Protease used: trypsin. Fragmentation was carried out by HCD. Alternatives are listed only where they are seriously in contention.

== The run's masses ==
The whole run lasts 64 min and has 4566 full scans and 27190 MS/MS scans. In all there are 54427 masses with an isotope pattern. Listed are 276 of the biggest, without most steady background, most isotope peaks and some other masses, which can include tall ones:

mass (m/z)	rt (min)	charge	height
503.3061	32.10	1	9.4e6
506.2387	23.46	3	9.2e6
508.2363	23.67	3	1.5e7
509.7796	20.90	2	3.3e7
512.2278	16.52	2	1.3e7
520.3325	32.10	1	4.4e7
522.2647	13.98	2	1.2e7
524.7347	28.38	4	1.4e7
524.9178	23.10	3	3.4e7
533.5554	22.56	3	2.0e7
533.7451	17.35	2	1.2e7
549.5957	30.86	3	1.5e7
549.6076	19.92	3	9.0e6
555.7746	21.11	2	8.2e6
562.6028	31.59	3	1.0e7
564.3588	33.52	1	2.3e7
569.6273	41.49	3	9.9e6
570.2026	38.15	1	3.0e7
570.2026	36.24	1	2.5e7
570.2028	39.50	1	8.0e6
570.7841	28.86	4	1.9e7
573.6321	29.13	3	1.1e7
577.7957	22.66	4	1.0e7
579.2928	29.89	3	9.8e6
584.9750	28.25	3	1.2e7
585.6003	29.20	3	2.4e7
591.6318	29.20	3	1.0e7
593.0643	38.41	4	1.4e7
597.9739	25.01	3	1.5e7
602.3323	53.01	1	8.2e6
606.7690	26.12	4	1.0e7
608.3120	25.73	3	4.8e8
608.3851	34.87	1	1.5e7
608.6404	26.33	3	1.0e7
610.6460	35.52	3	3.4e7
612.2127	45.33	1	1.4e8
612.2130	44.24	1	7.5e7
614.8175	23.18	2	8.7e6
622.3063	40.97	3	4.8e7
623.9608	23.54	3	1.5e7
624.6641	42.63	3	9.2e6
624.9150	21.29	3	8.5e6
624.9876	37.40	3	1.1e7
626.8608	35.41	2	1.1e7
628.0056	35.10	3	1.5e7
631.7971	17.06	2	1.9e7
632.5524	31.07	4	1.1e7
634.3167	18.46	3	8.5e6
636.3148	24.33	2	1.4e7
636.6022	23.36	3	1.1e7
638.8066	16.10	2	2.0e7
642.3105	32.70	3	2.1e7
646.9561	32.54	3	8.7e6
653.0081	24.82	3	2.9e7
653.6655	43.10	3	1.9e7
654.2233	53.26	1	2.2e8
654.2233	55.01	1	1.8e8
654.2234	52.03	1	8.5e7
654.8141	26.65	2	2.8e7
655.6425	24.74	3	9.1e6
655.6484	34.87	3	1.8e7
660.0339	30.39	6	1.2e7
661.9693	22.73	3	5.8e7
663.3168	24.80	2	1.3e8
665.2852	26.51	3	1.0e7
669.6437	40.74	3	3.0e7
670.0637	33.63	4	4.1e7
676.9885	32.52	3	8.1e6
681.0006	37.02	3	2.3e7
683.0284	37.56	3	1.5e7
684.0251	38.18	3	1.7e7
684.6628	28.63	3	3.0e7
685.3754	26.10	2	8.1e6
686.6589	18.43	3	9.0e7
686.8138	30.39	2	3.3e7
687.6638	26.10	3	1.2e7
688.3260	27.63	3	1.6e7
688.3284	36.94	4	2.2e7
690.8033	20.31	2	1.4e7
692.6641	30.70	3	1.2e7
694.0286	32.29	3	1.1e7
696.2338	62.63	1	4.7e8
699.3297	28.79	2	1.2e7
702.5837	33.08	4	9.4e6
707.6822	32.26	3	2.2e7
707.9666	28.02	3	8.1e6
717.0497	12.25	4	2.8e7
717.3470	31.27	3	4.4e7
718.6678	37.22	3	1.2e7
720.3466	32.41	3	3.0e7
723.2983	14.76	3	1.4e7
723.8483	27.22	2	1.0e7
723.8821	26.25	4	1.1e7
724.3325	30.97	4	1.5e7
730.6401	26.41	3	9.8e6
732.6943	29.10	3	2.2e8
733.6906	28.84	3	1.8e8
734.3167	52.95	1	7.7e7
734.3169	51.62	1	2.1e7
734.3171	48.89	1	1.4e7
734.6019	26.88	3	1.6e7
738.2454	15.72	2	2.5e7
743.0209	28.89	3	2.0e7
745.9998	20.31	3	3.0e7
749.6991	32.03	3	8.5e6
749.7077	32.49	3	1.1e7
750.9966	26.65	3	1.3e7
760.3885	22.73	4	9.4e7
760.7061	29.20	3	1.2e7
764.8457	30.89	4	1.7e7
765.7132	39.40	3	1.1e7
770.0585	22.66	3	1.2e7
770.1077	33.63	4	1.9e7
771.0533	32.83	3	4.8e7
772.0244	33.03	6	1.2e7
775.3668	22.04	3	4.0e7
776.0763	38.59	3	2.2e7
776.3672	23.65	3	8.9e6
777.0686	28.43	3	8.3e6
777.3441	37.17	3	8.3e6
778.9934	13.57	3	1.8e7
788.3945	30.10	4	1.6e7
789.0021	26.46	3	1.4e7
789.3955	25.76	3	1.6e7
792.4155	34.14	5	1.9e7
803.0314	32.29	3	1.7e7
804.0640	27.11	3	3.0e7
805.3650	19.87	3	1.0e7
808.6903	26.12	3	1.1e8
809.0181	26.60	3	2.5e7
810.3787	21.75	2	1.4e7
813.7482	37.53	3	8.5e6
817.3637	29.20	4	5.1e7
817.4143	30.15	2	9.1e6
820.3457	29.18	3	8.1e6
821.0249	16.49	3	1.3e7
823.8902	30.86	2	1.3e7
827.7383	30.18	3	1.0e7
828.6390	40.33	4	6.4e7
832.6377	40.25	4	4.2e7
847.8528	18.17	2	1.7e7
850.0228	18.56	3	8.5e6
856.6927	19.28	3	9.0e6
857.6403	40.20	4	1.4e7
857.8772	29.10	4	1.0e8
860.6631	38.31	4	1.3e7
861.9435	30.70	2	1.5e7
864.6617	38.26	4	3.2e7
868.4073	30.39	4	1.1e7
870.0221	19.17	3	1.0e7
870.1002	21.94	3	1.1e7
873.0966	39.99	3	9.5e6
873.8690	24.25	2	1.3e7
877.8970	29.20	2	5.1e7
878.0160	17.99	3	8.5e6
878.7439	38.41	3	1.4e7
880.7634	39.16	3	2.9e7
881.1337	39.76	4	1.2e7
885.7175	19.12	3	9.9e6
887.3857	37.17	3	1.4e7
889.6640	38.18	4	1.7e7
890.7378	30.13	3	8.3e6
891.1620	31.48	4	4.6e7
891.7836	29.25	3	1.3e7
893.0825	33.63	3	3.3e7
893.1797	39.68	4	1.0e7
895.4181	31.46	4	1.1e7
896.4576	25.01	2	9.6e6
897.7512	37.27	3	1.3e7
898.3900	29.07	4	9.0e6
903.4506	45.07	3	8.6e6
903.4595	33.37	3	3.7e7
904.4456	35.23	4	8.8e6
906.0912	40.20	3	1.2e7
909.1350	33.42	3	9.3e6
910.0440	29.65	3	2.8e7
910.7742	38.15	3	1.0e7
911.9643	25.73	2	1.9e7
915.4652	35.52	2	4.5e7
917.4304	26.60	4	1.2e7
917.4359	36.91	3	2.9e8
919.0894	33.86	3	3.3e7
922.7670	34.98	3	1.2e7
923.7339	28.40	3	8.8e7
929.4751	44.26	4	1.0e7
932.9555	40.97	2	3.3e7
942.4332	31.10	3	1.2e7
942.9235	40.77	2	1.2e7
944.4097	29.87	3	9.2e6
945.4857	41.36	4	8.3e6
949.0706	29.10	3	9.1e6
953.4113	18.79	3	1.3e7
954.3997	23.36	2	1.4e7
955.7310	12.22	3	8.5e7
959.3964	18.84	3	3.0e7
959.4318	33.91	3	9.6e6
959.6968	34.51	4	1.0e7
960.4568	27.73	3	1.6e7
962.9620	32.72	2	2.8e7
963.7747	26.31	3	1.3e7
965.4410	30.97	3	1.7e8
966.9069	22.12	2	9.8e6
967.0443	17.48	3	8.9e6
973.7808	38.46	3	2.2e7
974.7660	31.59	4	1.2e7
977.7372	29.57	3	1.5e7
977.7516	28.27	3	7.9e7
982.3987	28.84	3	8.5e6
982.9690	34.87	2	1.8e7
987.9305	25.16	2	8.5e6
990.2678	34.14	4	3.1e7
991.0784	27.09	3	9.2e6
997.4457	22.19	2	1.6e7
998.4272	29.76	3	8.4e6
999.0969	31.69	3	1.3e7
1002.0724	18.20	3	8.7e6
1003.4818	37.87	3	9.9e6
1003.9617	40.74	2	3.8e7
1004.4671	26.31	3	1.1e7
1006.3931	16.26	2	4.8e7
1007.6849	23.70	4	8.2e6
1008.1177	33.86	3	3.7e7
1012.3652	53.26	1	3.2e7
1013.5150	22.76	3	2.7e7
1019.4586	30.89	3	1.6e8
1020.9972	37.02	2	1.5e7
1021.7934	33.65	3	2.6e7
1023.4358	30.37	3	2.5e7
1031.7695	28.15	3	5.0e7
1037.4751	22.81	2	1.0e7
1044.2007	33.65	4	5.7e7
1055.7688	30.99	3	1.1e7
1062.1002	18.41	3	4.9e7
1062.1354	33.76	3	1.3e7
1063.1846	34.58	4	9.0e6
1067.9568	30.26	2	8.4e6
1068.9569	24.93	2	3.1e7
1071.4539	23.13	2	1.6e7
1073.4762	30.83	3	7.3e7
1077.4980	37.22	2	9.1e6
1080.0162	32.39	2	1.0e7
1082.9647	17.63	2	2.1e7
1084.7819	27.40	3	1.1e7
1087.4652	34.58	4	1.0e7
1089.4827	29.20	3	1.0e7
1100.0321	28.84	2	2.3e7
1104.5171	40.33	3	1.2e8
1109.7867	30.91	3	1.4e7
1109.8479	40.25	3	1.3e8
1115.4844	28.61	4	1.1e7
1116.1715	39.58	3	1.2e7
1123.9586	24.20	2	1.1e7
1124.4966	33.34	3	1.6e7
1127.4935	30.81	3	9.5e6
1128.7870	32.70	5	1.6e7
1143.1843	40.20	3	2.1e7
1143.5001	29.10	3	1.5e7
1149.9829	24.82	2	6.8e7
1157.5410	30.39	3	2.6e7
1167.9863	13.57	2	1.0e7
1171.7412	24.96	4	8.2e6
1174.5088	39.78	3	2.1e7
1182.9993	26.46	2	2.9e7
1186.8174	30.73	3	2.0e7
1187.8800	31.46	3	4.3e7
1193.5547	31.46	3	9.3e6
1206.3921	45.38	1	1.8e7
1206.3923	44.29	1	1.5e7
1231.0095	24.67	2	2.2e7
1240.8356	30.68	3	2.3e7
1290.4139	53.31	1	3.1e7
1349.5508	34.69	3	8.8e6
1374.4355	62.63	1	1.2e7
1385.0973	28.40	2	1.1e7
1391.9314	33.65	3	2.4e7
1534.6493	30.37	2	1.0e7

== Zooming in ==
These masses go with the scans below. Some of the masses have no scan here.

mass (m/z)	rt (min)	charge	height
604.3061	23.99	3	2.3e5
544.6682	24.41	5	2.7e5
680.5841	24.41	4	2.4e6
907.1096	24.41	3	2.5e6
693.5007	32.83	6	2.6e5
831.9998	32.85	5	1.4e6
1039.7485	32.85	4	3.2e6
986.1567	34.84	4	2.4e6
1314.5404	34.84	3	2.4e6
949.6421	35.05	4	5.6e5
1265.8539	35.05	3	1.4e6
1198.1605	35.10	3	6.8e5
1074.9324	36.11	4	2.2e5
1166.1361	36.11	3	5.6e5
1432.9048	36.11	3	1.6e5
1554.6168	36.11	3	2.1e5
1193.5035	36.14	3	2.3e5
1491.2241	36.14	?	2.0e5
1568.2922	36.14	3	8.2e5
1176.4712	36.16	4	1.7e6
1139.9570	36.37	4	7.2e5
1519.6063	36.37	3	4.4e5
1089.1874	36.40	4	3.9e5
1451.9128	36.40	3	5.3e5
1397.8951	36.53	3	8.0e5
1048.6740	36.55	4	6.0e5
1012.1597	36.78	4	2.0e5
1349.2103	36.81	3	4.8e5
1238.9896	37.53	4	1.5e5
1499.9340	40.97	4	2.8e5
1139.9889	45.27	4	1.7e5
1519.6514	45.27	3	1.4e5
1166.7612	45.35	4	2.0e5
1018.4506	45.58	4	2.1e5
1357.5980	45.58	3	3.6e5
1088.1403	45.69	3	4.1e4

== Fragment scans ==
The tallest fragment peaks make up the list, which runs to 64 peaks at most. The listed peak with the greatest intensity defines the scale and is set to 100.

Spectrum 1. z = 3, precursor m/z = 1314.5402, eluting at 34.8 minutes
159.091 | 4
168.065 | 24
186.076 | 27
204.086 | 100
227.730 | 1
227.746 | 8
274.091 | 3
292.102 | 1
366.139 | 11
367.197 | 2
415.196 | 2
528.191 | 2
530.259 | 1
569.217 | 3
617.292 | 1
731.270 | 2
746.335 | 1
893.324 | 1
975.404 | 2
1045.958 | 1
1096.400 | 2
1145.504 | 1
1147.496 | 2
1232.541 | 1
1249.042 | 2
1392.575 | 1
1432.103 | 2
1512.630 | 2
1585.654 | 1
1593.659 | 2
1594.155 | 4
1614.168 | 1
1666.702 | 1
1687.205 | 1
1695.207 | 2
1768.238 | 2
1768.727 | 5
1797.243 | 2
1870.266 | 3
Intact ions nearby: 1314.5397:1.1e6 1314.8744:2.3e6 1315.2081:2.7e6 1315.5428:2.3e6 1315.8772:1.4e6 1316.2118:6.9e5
Fragment matches:
159.091 immonium W
168.065 HexNAc-2H2O
186.076 HexNAc-H2O
204.086 HexNAc
366.139 HexHexNAc
367.197 y3
415.196 b3
528.191 Hex2HexNAc
530.259 y4
617.292 y5
746.335 y6
975.404 y8
1045.958 Y0^2
1145.504 y10
1147.496 Y1^2
1232.541 y11
1249.042 Y2^2
1392.575 y12
Proposed peptides:
  LDWLGNC(cam)SGLNDESYGYK with an N-glycan of about 1851 Da, composition not settled: strong, 90%

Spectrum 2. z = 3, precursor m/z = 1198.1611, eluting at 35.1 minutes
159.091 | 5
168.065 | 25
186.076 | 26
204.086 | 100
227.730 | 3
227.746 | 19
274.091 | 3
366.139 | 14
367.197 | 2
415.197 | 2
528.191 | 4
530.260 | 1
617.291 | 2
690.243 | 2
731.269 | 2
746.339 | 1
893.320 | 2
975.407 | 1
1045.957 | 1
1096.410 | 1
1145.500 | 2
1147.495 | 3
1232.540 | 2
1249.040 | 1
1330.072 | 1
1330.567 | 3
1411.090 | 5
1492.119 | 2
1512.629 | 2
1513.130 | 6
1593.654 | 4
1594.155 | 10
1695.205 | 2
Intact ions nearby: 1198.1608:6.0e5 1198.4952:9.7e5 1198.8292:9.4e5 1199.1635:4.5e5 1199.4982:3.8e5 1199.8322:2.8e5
Fragment matches:
159.091 immonium W
168.065 HexNAc-2H2O
186.076 HexNAc-H2O
204.086 HexNAc
366.139 HexHexNAc
367.197 y3
415.197 b3
528.191 Hex2HexNAc
530.260 y4
617.291 y5
746.339 y6
975.407 y8
1045.957 Y0^2
1145.500 y10
1147.495 Y1^2
1232.540 y11
1249.040 Y2^2
1330.072 Y3^2
1330.567 Y3^2 13C
1411.090 Y4^2
1492.119 Y5^2
Proposed peptides:
  LDWLGN(HexNAc5Hex3)C(cam)SGLNDESYGYK: strong, 90%

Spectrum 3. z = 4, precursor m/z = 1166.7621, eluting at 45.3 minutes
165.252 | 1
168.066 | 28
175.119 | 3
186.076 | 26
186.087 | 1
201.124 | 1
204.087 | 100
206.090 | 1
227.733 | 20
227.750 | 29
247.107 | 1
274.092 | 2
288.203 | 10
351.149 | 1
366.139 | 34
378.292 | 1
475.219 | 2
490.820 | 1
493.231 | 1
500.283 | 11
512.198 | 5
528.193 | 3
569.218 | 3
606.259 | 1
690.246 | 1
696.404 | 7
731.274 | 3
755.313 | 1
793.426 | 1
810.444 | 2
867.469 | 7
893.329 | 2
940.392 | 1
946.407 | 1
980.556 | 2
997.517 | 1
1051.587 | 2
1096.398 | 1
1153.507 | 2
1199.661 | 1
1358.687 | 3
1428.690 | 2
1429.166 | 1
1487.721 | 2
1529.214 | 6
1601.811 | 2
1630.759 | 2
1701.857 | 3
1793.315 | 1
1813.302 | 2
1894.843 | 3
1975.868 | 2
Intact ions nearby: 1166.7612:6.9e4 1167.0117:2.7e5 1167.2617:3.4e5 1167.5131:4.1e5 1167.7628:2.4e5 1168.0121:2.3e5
Fragment matches:
168.066 HexNAc-2H2O
175.119 y1
186.076 HexNAc-H2O
186.087 GQ internal
201.124 a2
204.087 HexNAc
288.203 y2
366.139 HexHexNAc
475.219 b4-H2O
493.231 b4
500.283 y4
512.198 HexHexNAcFuc
528.193 Hex2HexNAc
606.259 b5-H2O
696.404 y6
755.313 b6
793.426 y7-NH3
810.444 y7
867.469 y8
940.392 b8
980.556 y9
1051.587 y10
1153.507 b10
1358.687 y12
1487.721 y13
1529.214 Y1^2
1630.759 Y2^2
1701.857 y15
Proposed peptides:
  DIYTMMGQN(HexNAc5Hex4Fuc1)VTLEC(cam)FALGNPVPDIR: strong, 90%

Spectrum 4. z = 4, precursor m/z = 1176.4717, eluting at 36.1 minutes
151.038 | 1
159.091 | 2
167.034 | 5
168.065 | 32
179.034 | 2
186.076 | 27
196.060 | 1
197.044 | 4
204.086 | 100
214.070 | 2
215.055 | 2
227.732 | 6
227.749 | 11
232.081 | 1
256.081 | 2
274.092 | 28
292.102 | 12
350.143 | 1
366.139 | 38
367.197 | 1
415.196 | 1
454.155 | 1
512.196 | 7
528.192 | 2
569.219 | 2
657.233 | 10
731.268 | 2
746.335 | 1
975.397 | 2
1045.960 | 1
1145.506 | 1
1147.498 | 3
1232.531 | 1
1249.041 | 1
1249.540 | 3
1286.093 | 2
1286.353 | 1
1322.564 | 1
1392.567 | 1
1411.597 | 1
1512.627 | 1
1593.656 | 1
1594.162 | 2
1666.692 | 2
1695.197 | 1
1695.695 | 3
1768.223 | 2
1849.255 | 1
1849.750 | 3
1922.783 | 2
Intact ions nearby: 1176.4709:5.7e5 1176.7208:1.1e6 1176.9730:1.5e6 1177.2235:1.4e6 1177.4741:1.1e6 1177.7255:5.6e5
Fragment matches:
159.091 immonium W
168.065 HexNAc-2H2O
186.076 HexNAc-H2O
204.086 HexNAc
274.092 NeuAc-H2O
292.102 NeuAc
366.139 HexHexNAc
367.197 y3
415.196 b3
512.196 HexHexNAcFuc
528.192 Hex2HexNAc
657.233 HexHexNAcNeuAc
746.335 y6
975.397 y8
1045.960 Y0^2
1145.506 y10
1147.498 Y1^2
1232.531 y11
1249.041 Y2^2
1249.540 Y2^2 13C
1392.567 y12
Proposed peptides:
  LDWLGNC(cam)SGLNDESYGYK with an N-glycan of about 2612 Da, composition not settled: strong, 90%

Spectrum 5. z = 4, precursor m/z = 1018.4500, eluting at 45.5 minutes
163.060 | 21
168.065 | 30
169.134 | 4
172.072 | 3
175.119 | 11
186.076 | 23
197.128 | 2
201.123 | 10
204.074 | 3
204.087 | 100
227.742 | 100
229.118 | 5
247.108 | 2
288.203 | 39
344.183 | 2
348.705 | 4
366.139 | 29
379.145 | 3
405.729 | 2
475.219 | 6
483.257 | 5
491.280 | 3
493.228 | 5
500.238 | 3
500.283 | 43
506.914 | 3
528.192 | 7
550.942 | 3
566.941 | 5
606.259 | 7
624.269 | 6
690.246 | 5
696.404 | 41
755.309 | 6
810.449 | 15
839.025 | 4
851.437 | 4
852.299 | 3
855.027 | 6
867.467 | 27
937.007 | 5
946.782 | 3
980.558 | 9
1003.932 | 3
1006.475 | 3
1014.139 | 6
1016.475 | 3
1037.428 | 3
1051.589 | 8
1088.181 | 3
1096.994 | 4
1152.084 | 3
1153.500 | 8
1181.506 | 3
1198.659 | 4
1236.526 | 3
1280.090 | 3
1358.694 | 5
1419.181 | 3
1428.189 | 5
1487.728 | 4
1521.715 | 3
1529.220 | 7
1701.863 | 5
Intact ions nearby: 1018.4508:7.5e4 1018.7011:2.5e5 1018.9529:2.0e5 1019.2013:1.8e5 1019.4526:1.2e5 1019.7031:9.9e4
Fragment matches: no assignments
Proposed peptides: unassigned

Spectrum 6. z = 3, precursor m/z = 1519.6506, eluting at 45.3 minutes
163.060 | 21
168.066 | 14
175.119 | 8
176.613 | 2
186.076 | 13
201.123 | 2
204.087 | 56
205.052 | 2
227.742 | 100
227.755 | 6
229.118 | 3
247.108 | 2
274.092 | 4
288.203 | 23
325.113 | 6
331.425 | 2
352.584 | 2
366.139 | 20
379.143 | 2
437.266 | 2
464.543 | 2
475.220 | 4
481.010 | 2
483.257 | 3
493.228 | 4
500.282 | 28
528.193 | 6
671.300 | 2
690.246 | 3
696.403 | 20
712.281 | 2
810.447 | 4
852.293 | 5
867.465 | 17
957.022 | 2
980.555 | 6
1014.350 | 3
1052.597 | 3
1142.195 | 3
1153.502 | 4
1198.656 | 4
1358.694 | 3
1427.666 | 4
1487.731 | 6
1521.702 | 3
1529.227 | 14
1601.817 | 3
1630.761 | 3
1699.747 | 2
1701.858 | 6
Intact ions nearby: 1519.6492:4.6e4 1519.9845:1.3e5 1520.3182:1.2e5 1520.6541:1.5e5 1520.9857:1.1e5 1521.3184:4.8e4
Fragment matches:
168.066 HexNAc-2H2O
175.119 y1
186.076 HexNAc-H2O
201.123 a2
204.087 HexNAc
229.118 b2
288.203 y2
366.139 HexHexNAc
379.143 C(cam)FA internal
475.220 b4-H2O
483.257 y4-NH3
493.228 b4
500.282 y4
528.193 Hex2HexNAc
696.403 y6
810.447 y7
867.465 y8
980.555 y9
1153.502 b10
1198.656 y11
1358.694 y12
1487.731 y13
1529.227 Y1^2
1630.761 Y2^2
1701.858 y15
Proposed peptides:
  DIYTMMGQN(HexNAc2Hex8)VTLEC(cam)FALGNPVPDIR: strong, 90%

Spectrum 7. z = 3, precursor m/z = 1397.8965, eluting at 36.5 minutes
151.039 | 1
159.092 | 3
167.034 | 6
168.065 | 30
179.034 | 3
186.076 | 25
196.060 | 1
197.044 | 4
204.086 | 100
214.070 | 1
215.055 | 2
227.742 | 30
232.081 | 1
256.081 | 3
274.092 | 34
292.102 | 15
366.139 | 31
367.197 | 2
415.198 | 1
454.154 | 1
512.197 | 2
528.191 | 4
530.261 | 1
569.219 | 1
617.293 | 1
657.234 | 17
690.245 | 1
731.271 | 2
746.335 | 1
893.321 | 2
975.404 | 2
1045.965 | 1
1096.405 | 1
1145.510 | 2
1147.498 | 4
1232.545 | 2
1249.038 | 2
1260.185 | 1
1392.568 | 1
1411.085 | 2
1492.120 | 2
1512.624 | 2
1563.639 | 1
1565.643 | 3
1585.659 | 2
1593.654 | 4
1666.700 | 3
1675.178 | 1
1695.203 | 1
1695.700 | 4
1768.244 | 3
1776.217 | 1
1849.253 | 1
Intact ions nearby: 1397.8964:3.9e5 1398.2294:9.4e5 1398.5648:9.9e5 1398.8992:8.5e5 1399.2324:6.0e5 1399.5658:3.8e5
Fragment matches:
159.092 immonium W
168.065 HexNAc-2H2O
186.076 HexNAc-H2O
204.086 HexNAc
274.092 NeuAc-H2O
292.102 NeuAc
366.139 HexHexNAc
367.197 y3
415.198 b3
512.197 HexHexNAcFuc
528.191 Hex2HexNAc
530.261 y4
617.293 y5
657.234 HexHexNAcNeuAc
746.335 y6
975.404 y8
1045.965 Y0^2
1145.510 y10
1147.498 Y1^2
1232.545 y11
1249.038 Y2^2
1392.568 y12
1411.085 Y4^2
1492.120 Y5^2
1563.639 y14
Proposed peptides:
  LDWLGN(HexNAc5Hex4Fuc1NeuAc1)C(cam)SGLNDESYGYK: strong, 90%

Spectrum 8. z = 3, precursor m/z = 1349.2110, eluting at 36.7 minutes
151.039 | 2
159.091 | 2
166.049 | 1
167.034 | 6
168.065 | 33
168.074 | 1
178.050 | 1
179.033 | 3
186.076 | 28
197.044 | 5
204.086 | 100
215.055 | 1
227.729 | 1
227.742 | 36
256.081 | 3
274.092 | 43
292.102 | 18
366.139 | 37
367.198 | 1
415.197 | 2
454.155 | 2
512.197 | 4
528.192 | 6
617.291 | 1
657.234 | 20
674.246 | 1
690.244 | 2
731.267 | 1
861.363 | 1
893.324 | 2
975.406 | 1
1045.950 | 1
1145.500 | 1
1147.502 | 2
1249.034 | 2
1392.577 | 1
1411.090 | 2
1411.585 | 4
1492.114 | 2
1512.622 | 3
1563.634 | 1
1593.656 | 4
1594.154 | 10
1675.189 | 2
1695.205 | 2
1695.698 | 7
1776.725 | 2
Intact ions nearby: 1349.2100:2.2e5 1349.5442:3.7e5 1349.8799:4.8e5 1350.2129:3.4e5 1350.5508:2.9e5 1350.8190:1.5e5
Fragment matches:
159.091 immonium W
168.065 HexNAc-2H2O
186.076 HexNAc-H2O
204.086 HexNAc
274.092 NeuAc-H2O
292.102 NeuAc
366.139 HexHexNAc
367.198 y3
415.197 b3
528.192 Hex2HexNAc
617.291 y5
657.234 HexHexNAcNeuAc
861.363 y7
975.406 y8
1045.950 Y0^2
1145.500 y10
1147.502 Y1^2
1249.034 Y2^2
1392.577 y12
1411.090 Y4^2
1411.585 Y4^2 13C
1492.114 Y5^2
1563.634 y14
Proposed peptides:
  LDWLGNC(cam)SGLNDESYGYK plus an N-glycan near 1955 Da; its composition is open: strong, 90%

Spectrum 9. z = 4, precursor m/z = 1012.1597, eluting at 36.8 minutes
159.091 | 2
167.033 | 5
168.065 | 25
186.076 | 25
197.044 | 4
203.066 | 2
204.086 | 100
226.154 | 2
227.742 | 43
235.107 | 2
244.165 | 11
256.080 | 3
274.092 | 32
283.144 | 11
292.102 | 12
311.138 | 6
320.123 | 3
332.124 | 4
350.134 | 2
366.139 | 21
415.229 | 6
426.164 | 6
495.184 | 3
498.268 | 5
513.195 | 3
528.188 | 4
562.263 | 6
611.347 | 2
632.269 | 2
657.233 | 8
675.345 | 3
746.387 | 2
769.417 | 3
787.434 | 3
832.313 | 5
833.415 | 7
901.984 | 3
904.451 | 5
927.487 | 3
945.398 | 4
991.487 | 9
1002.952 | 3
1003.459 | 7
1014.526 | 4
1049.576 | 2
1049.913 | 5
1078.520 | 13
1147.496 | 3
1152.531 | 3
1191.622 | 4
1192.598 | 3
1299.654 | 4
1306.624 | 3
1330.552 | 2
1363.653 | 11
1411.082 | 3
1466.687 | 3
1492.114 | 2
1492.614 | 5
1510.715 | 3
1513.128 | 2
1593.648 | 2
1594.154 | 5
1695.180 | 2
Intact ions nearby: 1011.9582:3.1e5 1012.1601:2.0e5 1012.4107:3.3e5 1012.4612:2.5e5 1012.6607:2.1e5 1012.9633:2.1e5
Fragment matches: no assignments
Proposed peptides: none found

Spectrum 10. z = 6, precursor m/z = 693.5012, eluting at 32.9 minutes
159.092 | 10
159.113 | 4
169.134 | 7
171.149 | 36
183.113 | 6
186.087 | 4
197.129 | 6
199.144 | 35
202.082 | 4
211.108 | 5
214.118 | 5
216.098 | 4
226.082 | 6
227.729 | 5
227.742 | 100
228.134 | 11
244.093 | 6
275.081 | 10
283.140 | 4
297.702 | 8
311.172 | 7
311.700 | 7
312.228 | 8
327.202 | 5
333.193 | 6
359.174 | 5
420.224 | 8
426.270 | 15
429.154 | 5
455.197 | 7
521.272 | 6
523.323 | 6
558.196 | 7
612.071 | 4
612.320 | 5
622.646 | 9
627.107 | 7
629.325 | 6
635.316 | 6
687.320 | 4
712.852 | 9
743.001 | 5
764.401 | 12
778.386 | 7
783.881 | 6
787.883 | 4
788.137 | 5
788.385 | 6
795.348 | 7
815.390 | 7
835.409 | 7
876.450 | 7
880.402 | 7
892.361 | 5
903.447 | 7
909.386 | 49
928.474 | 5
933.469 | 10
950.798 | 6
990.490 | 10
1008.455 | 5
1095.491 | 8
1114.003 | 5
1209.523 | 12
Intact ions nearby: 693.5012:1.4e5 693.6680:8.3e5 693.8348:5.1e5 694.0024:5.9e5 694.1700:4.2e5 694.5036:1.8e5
Fragment matches:
159.092 immonium W
171.149 a2
199.144 b2
283.140 GQP internal
311.172 NPV internal
312.228 b3
327.202 VLN internal
333.193 y2
420.224 y3
426.270 b4
429.154 NPGC(cam) internal
455.197 y7^2
521.272 y4
523.323 b5
558.196 PGC(cam)NE internal
635.316 y5
764.401 b22^3
795.348 y6
892.361 y7-NH3
909.386 y7
1008.455 y8
1095.491 y9
1209.523 y10
Proposed peptides:
  VVLNPVNAGQPLHASSHQLVDNPGC(cam)NEVNSVNC(cam)NTSWK: strong, 90%

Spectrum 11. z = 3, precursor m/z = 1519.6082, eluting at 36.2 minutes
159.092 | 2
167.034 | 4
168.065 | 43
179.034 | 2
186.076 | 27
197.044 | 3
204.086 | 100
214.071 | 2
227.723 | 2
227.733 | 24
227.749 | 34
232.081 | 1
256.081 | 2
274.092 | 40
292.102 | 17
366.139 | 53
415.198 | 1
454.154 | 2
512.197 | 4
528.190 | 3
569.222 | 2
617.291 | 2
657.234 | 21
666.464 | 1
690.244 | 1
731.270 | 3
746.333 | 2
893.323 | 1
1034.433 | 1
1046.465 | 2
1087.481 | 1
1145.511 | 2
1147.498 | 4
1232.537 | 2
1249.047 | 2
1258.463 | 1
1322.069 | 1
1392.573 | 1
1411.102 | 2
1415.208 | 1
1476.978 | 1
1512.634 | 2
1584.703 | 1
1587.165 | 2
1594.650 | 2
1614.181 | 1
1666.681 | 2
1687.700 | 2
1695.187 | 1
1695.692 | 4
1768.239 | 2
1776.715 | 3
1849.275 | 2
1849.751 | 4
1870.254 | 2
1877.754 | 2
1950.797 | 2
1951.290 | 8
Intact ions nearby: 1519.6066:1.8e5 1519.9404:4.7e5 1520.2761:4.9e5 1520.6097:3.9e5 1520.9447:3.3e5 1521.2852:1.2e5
Fragment matches:
159.092 immonium W
168.065 HexNAc-2H2O
186.076 HexNAc-H2O
204.086 HexNAc
274.092 NeuAc-H2O
292.102 NeuAc
366.139 HexHexNAc
415.198 b3
512.197 HexHexNAcFuc
528.190 Hex2HexNAc
617.291 y5
657.234 HexHexNAcNeuAc
746.333 y6
1145.511 y10
1147.498 Y1^2
1232.537 y11
1249.047 Y2^2
1322.069 Y2+Fuc^2
1392.573 y12
1411.102 Y4^2
Proposed peptides:
  LDWLGN(HexNAc6Hex5Fuc1NeuAc1)C(cam)SGLNDESYGYK: strong, 90%

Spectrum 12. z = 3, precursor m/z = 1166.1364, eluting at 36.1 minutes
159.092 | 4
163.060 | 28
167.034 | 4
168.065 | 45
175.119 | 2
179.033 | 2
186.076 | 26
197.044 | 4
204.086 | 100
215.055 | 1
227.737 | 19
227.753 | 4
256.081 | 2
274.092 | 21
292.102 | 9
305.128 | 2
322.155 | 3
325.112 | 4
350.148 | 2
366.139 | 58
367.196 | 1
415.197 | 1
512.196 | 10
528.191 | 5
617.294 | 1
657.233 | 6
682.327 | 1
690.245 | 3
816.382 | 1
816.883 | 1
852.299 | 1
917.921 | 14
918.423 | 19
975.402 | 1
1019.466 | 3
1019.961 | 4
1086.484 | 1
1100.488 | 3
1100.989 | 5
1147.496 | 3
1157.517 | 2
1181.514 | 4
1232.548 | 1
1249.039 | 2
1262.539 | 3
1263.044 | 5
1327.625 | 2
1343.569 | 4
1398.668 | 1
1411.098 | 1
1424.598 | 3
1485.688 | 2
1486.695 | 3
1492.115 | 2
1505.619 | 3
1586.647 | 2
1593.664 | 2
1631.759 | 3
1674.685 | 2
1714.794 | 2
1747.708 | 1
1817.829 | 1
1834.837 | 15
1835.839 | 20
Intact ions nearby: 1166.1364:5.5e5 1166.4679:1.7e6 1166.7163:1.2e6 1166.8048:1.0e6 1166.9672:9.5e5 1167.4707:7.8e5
Fragment matches:
159.092 immonium W
168.065 HexNAc-2H2O
186.076 HexNAc-H2O
204.086 HexNAc
366.139 HexHexNAc
367.196 y3
415.197 b3
512.196 HexHexNAcFuc
528.191 Hex2HexNAc
617.294 y5
682.327 b6-NH3
975.402 y8
1147.496 Y1^2
1232.548 y11
1249.039 Y2^2
1411.098 Y4^2
1492.115 Y5^2
1747.708 precursor^2
Proposed peptides:
  LDWLGNC(cam)SGLNDESYGYK with an N-glycan of about 1403 Da, composition not settled, taking the precursor as the M+2 isotope peak: strong, 90%

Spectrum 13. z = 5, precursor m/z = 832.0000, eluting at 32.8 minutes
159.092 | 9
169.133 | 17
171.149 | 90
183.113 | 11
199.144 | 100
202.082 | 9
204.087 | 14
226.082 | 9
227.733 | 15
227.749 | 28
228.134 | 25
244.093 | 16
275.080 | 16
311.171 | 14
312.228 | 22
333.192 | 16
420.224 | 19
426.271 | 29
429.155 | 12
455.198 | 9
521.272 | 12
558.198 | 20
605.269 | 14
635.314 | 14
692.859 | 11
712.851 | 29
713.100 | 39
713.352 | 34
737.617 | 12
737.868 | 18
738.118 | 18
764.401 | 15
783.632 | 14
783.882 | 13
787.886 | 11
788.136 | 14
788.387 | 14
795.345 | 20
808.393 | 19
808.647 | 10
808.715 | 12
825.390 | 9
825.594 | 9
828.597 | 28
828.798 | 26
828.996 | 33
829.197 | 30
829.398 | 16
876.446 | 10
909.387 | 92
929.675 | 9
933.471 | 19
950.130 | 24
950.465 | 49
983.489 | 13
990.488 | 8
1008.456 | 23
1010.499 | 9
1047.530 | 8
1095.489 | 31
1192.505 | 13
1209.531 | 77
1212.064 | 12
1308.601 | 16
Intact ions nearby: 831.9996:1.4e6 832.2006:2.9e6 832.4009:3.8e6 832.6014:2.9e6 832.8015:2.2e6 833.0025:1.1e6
Same neutral mass as scan 10, at another charge and at about the same time. Shared peaks include scan 10's y4, y5, y6, y7, y7^2, y8, y9 and y10.
Fragment matches:
159.092 immonium W
171.149 a2
199.144 b2
202.082 NS internal
226.082 NE-H2O internal
228.134 LN internal
244.093 NE internal
275.080 C(cam)N internal
311.171 NPV internal
312.228 b3
333.192 y2
420.224 y3
426.271 b4
429.155 NPGC(cam) internal
455.198 y7^2
521.272 y4
558.198 PGC(cam)NE internal
605.269 y10^2
635.314 y5
764.401 b22^3
795.345 y6
828.597 precursor-NH3^5
828.798 precursor-NH3^5 13C
828.996 precursor-NH3^5 13C2
829.197 precursor-NH3^5 13C3
909.387 y7
950.130 b27^3
950.465 b27^3 13C
1008.456 y8
1095.489 y9
1192.505 y10-NH3
1209.531 y10
1308.601 y11
Proposed peptides:
  VVLNPVNAGQPLHASSHQLVDNPGC(cam)NEVNSVNC(cam)NTSWK: strong, 90%

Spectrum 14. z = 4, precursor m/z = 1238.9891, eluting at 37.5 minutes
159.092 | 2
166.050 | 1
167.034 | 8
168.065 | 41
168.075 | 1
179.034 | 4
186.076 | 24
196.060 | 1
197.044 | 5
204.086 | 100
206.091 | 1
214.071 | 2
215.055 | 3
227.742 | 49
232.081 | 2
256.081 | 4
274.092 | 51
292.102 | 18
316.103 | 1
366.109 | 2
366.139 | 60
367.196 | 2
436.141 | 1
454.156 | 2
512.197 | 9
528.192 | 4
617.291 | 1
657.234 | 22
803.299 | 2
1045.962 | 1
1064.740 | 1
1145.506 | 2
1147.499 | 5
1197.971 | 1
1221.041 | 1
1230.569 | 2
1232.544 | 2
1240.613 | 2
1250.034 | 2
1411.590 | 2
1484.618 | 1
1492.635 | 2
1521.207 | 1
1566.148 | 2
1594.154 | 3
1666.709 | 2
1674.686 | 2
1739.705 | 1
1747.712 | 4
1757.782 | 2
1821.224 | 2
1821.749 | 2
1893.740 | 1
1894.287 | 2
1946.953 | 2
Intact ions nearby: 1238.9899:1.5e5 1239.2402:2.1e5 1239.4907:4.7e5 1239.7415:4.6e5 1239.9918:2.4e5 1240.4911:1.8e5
Fragment matches:
159.092 immonium W
168.065 HexNAc-2H2O
186.076 HexNAc-H2O
204.086 HexNAc
274.092 NeuAc-H2O
292.102 NeuAc
366.139 HexHexNAc
367.196 y3
512.197 HexHexNAcFuc
528.192 Hex2HexNAc
617.291 y5
657.234 HexHexNAcNeuAc
1045.962 Y0^2
1145.506 y10
1147.499 Y1^2
1232.544 y11
Proposed peptides:
  LDWLGNC(cam)SGLNDESYGYK plus an N-glycan near 2862 Da; its composition is open: strong, 90%

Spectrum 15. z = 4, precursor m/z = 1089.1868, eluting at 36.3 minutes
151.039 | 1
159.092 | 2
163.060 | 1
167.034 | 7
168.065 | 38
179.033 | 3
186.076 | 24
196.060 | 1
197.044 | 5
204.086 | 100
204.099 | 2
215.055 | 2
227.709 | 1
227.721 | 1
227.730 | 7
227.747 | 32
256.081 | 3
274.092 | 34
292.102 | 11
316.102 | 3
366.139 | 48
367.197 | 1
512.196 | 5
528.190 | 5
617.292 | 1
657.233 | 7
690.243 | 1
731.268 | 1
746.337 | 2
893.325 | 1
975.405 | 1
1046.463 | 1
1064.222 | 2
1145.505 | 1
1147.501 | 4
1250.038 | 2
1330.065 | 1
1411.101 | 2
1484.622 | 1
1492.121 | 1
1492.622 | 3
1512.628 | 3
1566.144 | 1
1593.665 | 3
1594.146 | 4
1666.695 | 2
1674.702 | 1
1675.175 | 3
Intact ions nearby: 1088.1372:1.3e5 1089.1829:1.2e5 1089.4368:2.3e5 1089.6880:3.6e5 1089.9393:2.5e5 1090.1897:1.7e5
Fragment matches:
159.092 immonium W
168.065 HexNAc-2H2O
186.076 HexNAc-H2O
204.086 HexNAc
274.092 NeuAc-H2O
292.102 NeuAc
366.139 HexHexNAc
367.197 y3
512.196 HexHexNAcFuc
528.190 Hex2HexNAc
617.292 y5
657.233 HexHexNAcNeuAc
746.337 y6
975.405 y8
1145.505 y10
1147.501 Y1^2
1330.065 Y3^2
1411.101 Y4^2
1492.121 Y5^2
1492.622 Y5^2 13C
Proposed peptides:
  LDWLGN(HexNAc5Hex5Fuc1NeuAc1)C(cam)SGLNDESYGYK: strong, 90%

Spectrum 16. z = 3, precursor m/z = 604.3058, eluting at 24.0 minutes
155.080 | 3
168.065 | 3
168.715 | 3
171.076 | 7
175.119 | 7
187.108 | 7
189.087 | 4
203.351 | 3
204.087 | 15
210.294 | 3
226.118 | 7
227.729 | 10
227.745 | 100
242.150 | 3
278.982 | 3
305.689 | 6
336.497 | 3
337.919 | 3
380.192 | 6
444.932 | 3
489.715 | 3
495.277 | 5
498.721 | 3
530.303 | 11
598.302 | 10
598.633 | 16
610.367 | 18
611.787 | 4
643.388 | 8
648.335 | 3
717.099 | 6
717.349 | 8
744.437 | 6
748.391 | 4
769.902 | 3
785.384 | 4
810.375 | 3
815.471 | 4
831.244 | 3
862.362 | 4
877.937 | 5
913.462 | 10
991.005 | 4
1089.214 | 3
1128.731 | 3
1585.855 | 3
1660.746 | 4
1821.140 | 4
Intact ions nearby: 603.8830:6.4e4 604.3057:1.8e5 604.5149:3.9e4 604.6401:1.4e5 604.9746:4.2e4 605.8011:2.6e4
Fragment matches:
175.119 y1
242.150 b2
489.715 b9-H2O^2
498.721 b9^2
530.303 y4
598.302 precursor-H2O^3
598.633 precursor-NH3^3
643.388 y5
744.437 y6
785.384 y14^2
815.471 y7
Proposed peptides:
  LQSEHANSEATINQLR: strong, 90%

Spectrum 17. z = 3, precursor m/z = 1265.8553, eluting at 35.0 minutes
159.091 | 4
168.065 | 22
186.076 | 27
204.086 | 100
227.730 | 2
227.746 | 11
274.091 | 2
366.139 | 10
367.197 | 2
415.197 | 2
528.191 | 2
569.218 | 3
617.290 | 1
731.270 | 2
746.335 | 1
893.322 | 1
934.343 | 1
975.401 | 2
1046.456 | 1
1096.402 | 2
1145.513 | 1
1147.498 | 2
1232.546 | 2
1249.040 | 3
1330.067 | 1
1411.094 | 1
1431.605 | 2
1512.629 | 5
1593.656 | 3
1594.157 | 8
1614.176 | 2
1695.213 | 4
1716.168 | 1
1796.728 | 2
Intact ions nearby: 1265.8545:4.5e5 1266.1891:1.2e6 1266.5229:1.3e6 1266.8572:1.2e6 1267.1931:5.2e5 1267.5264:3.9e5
Fragment matches:
159.091 immonium W
168.065 HexNAc-2H2O
186.076 HexNAc-H2O
204.086 HexNAc
366.139 HexHexNAc
367.197 y3
415.197 b3
528.191 Hex2HexNAc
617.290 y5
746.335 y6
975.401 y8
1145.513 y10
1147.498 Y1^2
1232.546 y11
1249.040 Y2^2
1330.067 Y3^2
1411.094 Y4^2
Proposed peptides:
  LDWLGN(HexNAc6Hex3)C(cam)SGLNDESYGYK: strong, 90%

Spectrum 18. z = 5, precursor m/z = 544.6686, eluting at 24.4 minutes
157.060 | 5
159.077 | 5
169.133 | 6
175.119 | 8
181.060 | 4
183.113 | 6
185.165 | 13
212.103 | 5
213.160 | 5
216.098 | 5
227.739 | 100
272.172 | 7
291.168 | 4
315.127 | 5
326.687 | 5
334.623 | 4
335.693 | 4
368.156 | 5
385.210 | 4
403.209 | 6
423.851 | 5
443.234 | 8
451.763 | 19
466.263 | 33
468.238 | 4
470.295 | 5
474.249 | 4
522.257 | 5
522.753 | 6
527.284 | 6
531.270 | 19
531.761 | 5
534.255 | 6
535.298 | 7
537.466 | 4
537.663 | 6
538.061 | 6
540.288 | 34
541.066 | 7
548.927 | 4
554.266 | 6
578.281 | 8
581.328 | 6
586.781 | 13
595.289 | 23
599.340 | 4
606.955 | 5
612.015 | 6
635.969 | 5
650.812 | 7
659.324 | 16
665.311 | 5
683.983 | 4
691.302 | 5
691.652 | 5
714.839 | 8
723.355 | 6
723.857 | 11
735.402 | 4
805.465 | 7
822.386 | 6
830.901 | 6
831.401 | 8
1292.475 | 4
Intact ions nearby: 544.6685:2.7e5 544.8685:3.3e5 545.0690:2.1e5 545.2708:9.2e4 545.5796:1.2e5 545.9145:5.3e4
Fragment matches:
175.119 y1
185.165 a2
213.160 b2
216.098 AGS internal
385.210 b4
403.209 y7^2
443.234 y4
522.753 y9-NH3^2
531.270 y9^2
540.288 y5
541.066 precursor-H2O^5
554.266 y14^3
581.328 b6-H2O
586.781 y10-NH3^2
595.289 y10^2
599.340 b6
606.955 y16^3
635.969 y17^3
650.812 y11-NH3^2
659.324 y11^2
683.983 y19^3
714.839 y12-NH3^2
723.355 y12^2
822.386 y14-NH3^2
830.901 y14^2
831.401 y14^2 13C
Proposed peptides:
  VLDGLTAGSSSASQQQQQQQHPPGNR: very strong, 99%

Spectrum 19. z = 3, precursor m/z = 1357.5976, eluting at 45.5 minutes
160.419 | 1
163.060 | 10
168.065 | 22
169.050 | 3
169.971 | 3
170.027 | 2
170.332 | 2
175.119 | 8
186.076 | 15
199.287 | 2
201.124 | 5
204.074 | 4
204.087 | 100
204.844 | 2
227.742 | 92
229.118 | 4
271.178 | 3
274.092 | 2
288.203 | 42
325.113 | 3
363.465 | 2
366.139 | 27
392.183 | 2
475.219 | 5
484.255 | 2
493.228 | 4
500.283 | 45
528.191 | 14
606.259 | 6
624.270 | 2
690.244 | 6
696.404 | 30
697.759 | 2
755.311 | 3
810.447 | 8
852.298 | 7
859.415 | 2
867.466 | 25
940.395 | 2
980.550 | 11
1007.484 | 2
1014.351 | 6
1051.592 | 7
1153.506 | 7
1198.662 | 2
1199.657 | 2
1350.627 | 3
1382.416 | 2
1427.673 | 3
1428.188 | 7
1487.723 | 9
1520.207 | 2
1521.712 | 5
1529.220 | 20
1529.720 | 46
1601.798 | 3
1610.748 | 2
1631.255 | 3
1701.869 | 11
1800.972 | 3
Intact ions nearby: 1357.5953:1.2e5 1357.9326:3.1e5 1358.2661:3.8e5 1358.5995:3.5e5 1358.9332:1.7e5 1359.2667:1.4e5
Fragment matches:
168.065 HexNAc-2H2O
175.119 y1
186.076 HexNAc-H2O
201.124 a2
204.087 HexNAc
229.118 b2
271.178 y2-NH3
288.203 y2
366.139 HexHexNAc
392.183 b3
475.219 b4-H2O
493.228 b4
500.283 y4
528.191 Hex2HexNAc
606.259 b5-H2O
624.270 b5
696.404 y6
755.311 b6
810.447 y7
867.466 y8
940.395 b8
980.550 y9
1051.592 y10
1153.506 b10
1198.662 y11
1199.657 y11 13C
1350.627 b12-NH3
1427.673 Y0^2
1487.723 y13
1529.220 Y1^2
1529.720 Y1^2 13C
1701.869 y15
Proposed peptides:
  DIYTMMGQN(HexNAc2Hex5)VTLEC(cam)FALGNPVPDIR: strong, 90%

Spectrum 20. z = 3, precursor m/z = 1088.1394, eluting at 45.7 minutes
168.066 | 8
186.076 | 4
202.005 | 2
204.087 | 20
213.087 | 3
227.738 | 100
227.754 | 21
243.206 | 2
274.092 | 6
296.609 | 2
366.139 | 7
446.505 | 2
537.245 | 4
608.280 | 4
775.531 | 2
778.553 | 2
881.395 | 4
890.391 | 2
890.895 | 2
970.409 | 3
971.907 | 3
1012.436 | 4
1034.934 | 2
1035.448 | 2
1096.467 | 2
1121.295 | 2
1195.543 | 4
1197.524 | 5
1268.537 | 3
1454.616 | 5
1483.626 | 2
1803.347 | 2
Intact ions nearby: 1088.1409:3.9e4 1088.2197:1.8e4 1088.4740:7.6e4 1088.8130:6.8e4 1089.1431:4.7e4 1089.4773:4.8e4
Fragment matches:
537.245 y4
608.280 y5
881.395 y7
890.391 y16^2
890.895 y16^2 13C
970.409 y17^2
1012.436 y8
1096.467 b9
1195.543 b10
1197.524 y10
1268.537 y11
1454.616 y13
1483.626 b12
Proposed peptides:
  QFASWFEEAVQC(cam)PDIGEANAMC(cam)LATC(cam)TR: strong, 90%

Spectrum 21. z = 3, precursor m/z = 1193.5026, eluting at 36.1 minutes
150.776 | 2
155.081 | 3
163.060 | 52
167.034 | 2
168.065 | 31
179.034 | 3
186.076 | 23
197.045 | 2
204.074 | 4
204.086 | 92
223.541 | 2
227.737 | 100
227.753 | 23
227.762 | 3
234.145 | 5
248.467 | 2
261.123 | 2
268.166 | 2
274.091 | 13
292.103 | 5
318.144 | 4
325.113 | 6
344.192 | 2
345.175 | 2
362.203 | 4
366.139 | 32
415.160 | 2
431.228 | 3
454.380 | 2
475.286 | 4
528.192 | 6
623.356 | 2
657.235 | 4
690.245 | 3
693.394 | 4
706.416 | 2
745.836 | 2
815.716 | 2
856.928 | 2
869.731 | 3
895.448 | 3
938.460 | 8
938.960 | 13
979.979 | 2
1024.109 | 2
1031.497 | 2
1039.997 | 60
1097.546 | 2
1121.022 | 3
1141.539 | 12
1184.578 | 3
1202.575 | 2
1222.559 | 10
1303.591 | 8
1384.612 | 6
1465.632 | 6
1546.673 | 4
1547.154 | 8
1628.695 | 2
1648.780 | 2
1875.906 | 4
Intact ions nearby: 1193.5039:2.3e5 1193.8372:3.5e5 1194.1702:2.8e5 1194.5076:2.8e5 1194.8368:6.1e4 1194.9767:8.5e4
Fragment matches:
155.081 PG internal
168.065 HexNAc-2H2O
186.076 HexNAc-H2O
204.086 HexNAc
234.145 y2
261.123 b2
268.166 PGI internal
318.144 b3
344.192 y3-H2O
345.175 y3-NH3
362.203 y3
366.139 HexHexNAc
431.228 b4
475.286 y4
528.192 Hex2HexNAc
693.394 y6
856.928 y16^2
895.448 y8
938.460 Y0^2
938.960 Y0^2 13C
1039.997 Y1^2
1097.546 y10
1141.539 Y2^2
1184.578 y11
1222.559 Y3^2
1303.591 Y4^2
1384.612 b13-NH3
1875.906 Y0
Proposed peptides:
  YPGIFNSTTSDAFLQSK carrying about 1703 Da of N-glycan of unsettled composition: strong, 90%

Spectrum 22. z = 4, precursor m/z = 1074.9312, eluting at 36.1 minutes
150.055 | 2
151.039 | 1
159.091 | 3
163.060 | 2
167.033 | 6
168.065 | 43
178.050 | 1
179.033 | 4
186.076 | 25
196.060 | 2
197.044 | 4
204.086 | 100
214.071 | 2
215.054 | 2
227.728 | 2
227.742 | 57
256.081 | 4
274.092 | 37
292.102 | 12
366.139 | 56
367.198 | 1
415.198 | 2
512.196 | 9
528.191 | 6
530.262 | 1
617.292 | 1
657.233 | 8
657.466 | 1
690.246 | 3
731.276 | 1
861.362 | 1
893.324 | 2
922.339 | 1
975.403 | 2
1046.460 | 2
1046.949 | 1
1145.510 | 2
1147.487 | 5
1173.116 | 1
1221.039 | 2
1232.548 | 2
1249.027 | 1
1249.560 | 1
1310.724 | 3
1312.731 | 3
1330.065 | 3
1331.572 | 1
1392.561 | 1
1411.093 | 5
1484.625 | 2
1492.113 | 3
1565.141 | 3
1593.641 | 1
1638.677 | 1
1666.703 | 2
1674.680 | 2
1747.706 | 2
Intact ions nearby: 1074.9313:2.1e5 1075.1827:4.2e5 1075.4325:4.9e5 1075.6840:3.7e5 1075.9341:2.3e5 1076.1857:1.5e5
Fragment matches:
159.091 immonium W
168.065 HexNAc-2H2O
186.076 HexNAc-H2O
204.086 HexNAc
274.092 NeuAc-H2O
292.102 NeuAc
366.139 HexHexNAc
367.198 y3
415.198 b3
512.196 HexHexNAcFuc
528.191 Hex2HexNAc
530.262 y4
617.292 y5
657.233 HexHexNAcNeuAc
861.362 y7
975.403 y8
1145.510 y10
1232.548 y11
1249.027 Y2^2
1330.065 Y3^2
1392.561 y12
1411.093 Y4^2
1492.113 Y5^2
Proposed peptides:
  LDWLGNC(cam)SGLNDESYGYK carrying about 2206 Da of N-glycan of unsettled composition: strong, 90%

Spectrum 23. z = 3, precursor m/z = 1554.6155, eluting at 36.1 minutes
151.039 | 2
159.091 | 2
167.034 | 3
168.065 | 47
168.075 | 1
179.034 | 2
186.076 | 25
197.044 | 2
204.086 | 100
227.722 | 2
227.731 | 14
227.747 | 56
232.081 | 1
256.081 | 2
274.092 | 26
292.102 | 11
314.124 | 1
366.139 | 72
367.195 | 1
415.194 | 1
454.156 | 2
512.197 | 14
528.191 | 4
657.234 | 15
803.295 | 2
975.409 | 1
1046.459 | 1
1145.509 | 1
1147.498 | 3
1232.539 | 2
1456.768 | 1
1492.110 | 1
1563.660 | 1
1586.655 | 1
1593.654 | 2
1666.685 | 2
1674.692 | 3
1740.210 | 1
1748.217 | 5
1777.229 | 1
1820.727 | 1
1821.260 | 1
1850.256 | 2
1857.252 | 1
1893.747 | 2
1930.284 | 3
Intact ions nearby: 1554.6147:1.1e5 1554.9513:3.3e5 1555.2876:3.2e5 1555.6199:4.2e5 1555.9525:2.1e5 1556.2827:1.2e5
Fragment matches:
159.091 immonium W
168.065 HexNAc-2H2O
186.076 HexNAc-H2O
204.086 HexNAc
274.092 NeuAc-H2O
292.102 NeuAc
366.139 HexHexNAc
367.195 y3
415.194 b3
512.197 HexHexNAcFuc
528.191 Hex2HexNAc
657.234 HexHexNAcNeuAc
975.409 y8
1145.509 y10
1147.498 Y1^2
1232.539 y11
1492.110 Y5^2
1563.660 y14
Proposed peptides:
  LDWLGNC(cam)SGLNDESYGYK with an N-glycan of about 2571 Da, composition not settled: strong, 90%

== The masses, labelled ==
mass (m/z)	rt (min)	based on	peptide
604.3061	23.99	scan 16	LQSEHANSEATINQLR
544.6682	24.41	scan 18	VLDGLTAGSSSASQQQQQQQHPPGNR
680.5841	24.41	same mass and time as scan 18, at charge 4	VLDGLTAGSSSASQQQQQQQHPPGNR
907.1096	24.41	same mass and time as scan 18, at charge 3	VLDGLTAGSSSASQQQQQQQHPPGNR
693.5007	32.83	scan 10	VVLNPVNAGQPLHASSHQLVDNPGC(cam)NEVNSVNC(cam)NTSWK
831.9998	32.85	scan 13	VVLNPVNAGQPLHASSHQLVDNPGC(cam)NEVNSVNC(cam)NTSWK
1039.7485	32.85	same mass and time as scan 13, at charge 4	VVLNPVNAGQPLHASSHQLVDNPGC(cam)NEVNSVNC(cam)NTSWK
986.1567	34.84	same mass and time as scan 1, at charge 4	LDWLGNC(cam)SGLNDESYGYK, glycosylated (about 1851 Da of glycan, composition uncertain)
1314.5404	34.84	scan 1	LDWLGNC(cam)SGLNDESYGYK, glycosylated (about 1851 Da of glycan, composition uncertain)
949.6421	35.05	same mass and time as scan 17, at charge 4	LDWLGN(HexNAc6Hex3)C(cam)SGLNDESYGYK
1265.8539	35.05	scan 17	LDWLGN(HexNAc6Hex3)C(cam)SGLNDESYGYK
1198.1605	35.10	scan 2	LDWLGN(HexNAc5Hex3)C(cam)SGLNDESYGYK
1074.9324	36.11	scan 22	LDWLGNC(cam)SGLNDESYGYK plus an N-glycan near 2206 Da; its composition is open
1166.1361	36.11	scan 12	LDWLGNC(cam)SGLNDESYGYK, glycosylated (about 1403 Da of glycan, composition uncertain), taking the precursor as the M+2 isotope peak
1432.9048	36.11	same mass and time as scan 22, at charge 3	LDWLGNC(cam)SGLNDESYGYK carrying about 2206 Da of N-glycan of unsettled composition
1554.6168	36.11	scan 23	LDWLGNC(cam)SGLNDESYGYK with an N-glycan of about 2571 Da, composition not settled
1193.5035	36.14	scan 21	YPGIFNSTTSDAFLQSK plus an N-glycan near 1703 Da; its composition is open
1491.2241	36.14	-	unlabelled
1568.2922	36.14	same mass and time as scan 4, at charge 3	LDWLGNC(cam)SGLNDESYGYK with an N-glycan of about 2612 Da, composition not settled
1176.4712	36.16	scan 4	LDWLGNC(cam)SGLNDESYGYK plus an N-glycan near 2612 Da; its composition is open
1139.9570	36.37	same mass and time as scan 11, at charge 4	LDWLGN(HexNAc6Hex5Fuc1NeuAc1)C(cam)SGLNDESYGYK
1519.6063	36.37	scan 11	LDWLGN(HexNAc6Hex5Fuc1NeuAc1)C(cam)SGLNDESYGYK
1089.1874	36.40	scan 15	LDWLGN(HexNAc5Hex5Fuc1NeuAc1)C(cam)SGLNDESYGYK
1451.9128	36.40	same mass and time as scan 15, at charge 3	LDWLGN(HexNAc5Hex5Fuc1NeuAc1)C(cam)SGLNDESYGYK
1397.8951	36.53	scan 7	LDWLGN(HexNAc5Hex4Fuc1NeuAc1)C(cam)SGLNDESYGYK
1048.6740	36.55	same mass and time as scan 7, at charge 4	LDWLGN(HexNAc5Hex4Fuc1NeuAc1)C(cam)SGLNDESYGYK
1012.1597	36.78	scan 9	unlabelled
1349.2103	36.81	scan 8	LDWLGNC(cam)SGLNDESYGYK with an N-glycan of about 1955 Da, composition not settled
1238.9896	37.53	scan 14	LDWLGNC(cam)SGLNDESYGYK plus an N-glycan near 2862 Da; its composition is open
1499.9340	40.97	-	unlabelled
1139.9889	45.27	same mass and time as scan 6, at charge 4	DIYTMMGQN(HexNAc2Hex8)VTLEC(cam)FALGNPVPDIR
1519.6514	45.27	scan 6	DIYTMMGQN(HexNAc2Hex8)VTLEC(cam)FALGNPVPDIR
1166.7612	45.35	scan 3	DIYTMMGQN(HexNAc5Hex4Fuc1)VTLEC(cam)FALGNPVPDIR
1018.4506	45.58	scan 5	unlabelled
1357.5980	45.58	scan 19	DIYTMMGQN(HexNAc2Hex5)VTLEC(cam)FALGNPVPDIR
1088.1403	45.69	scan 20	QFASWFEEAVQC(cam)PDIGEANAMC(cam)LATC(cam)TR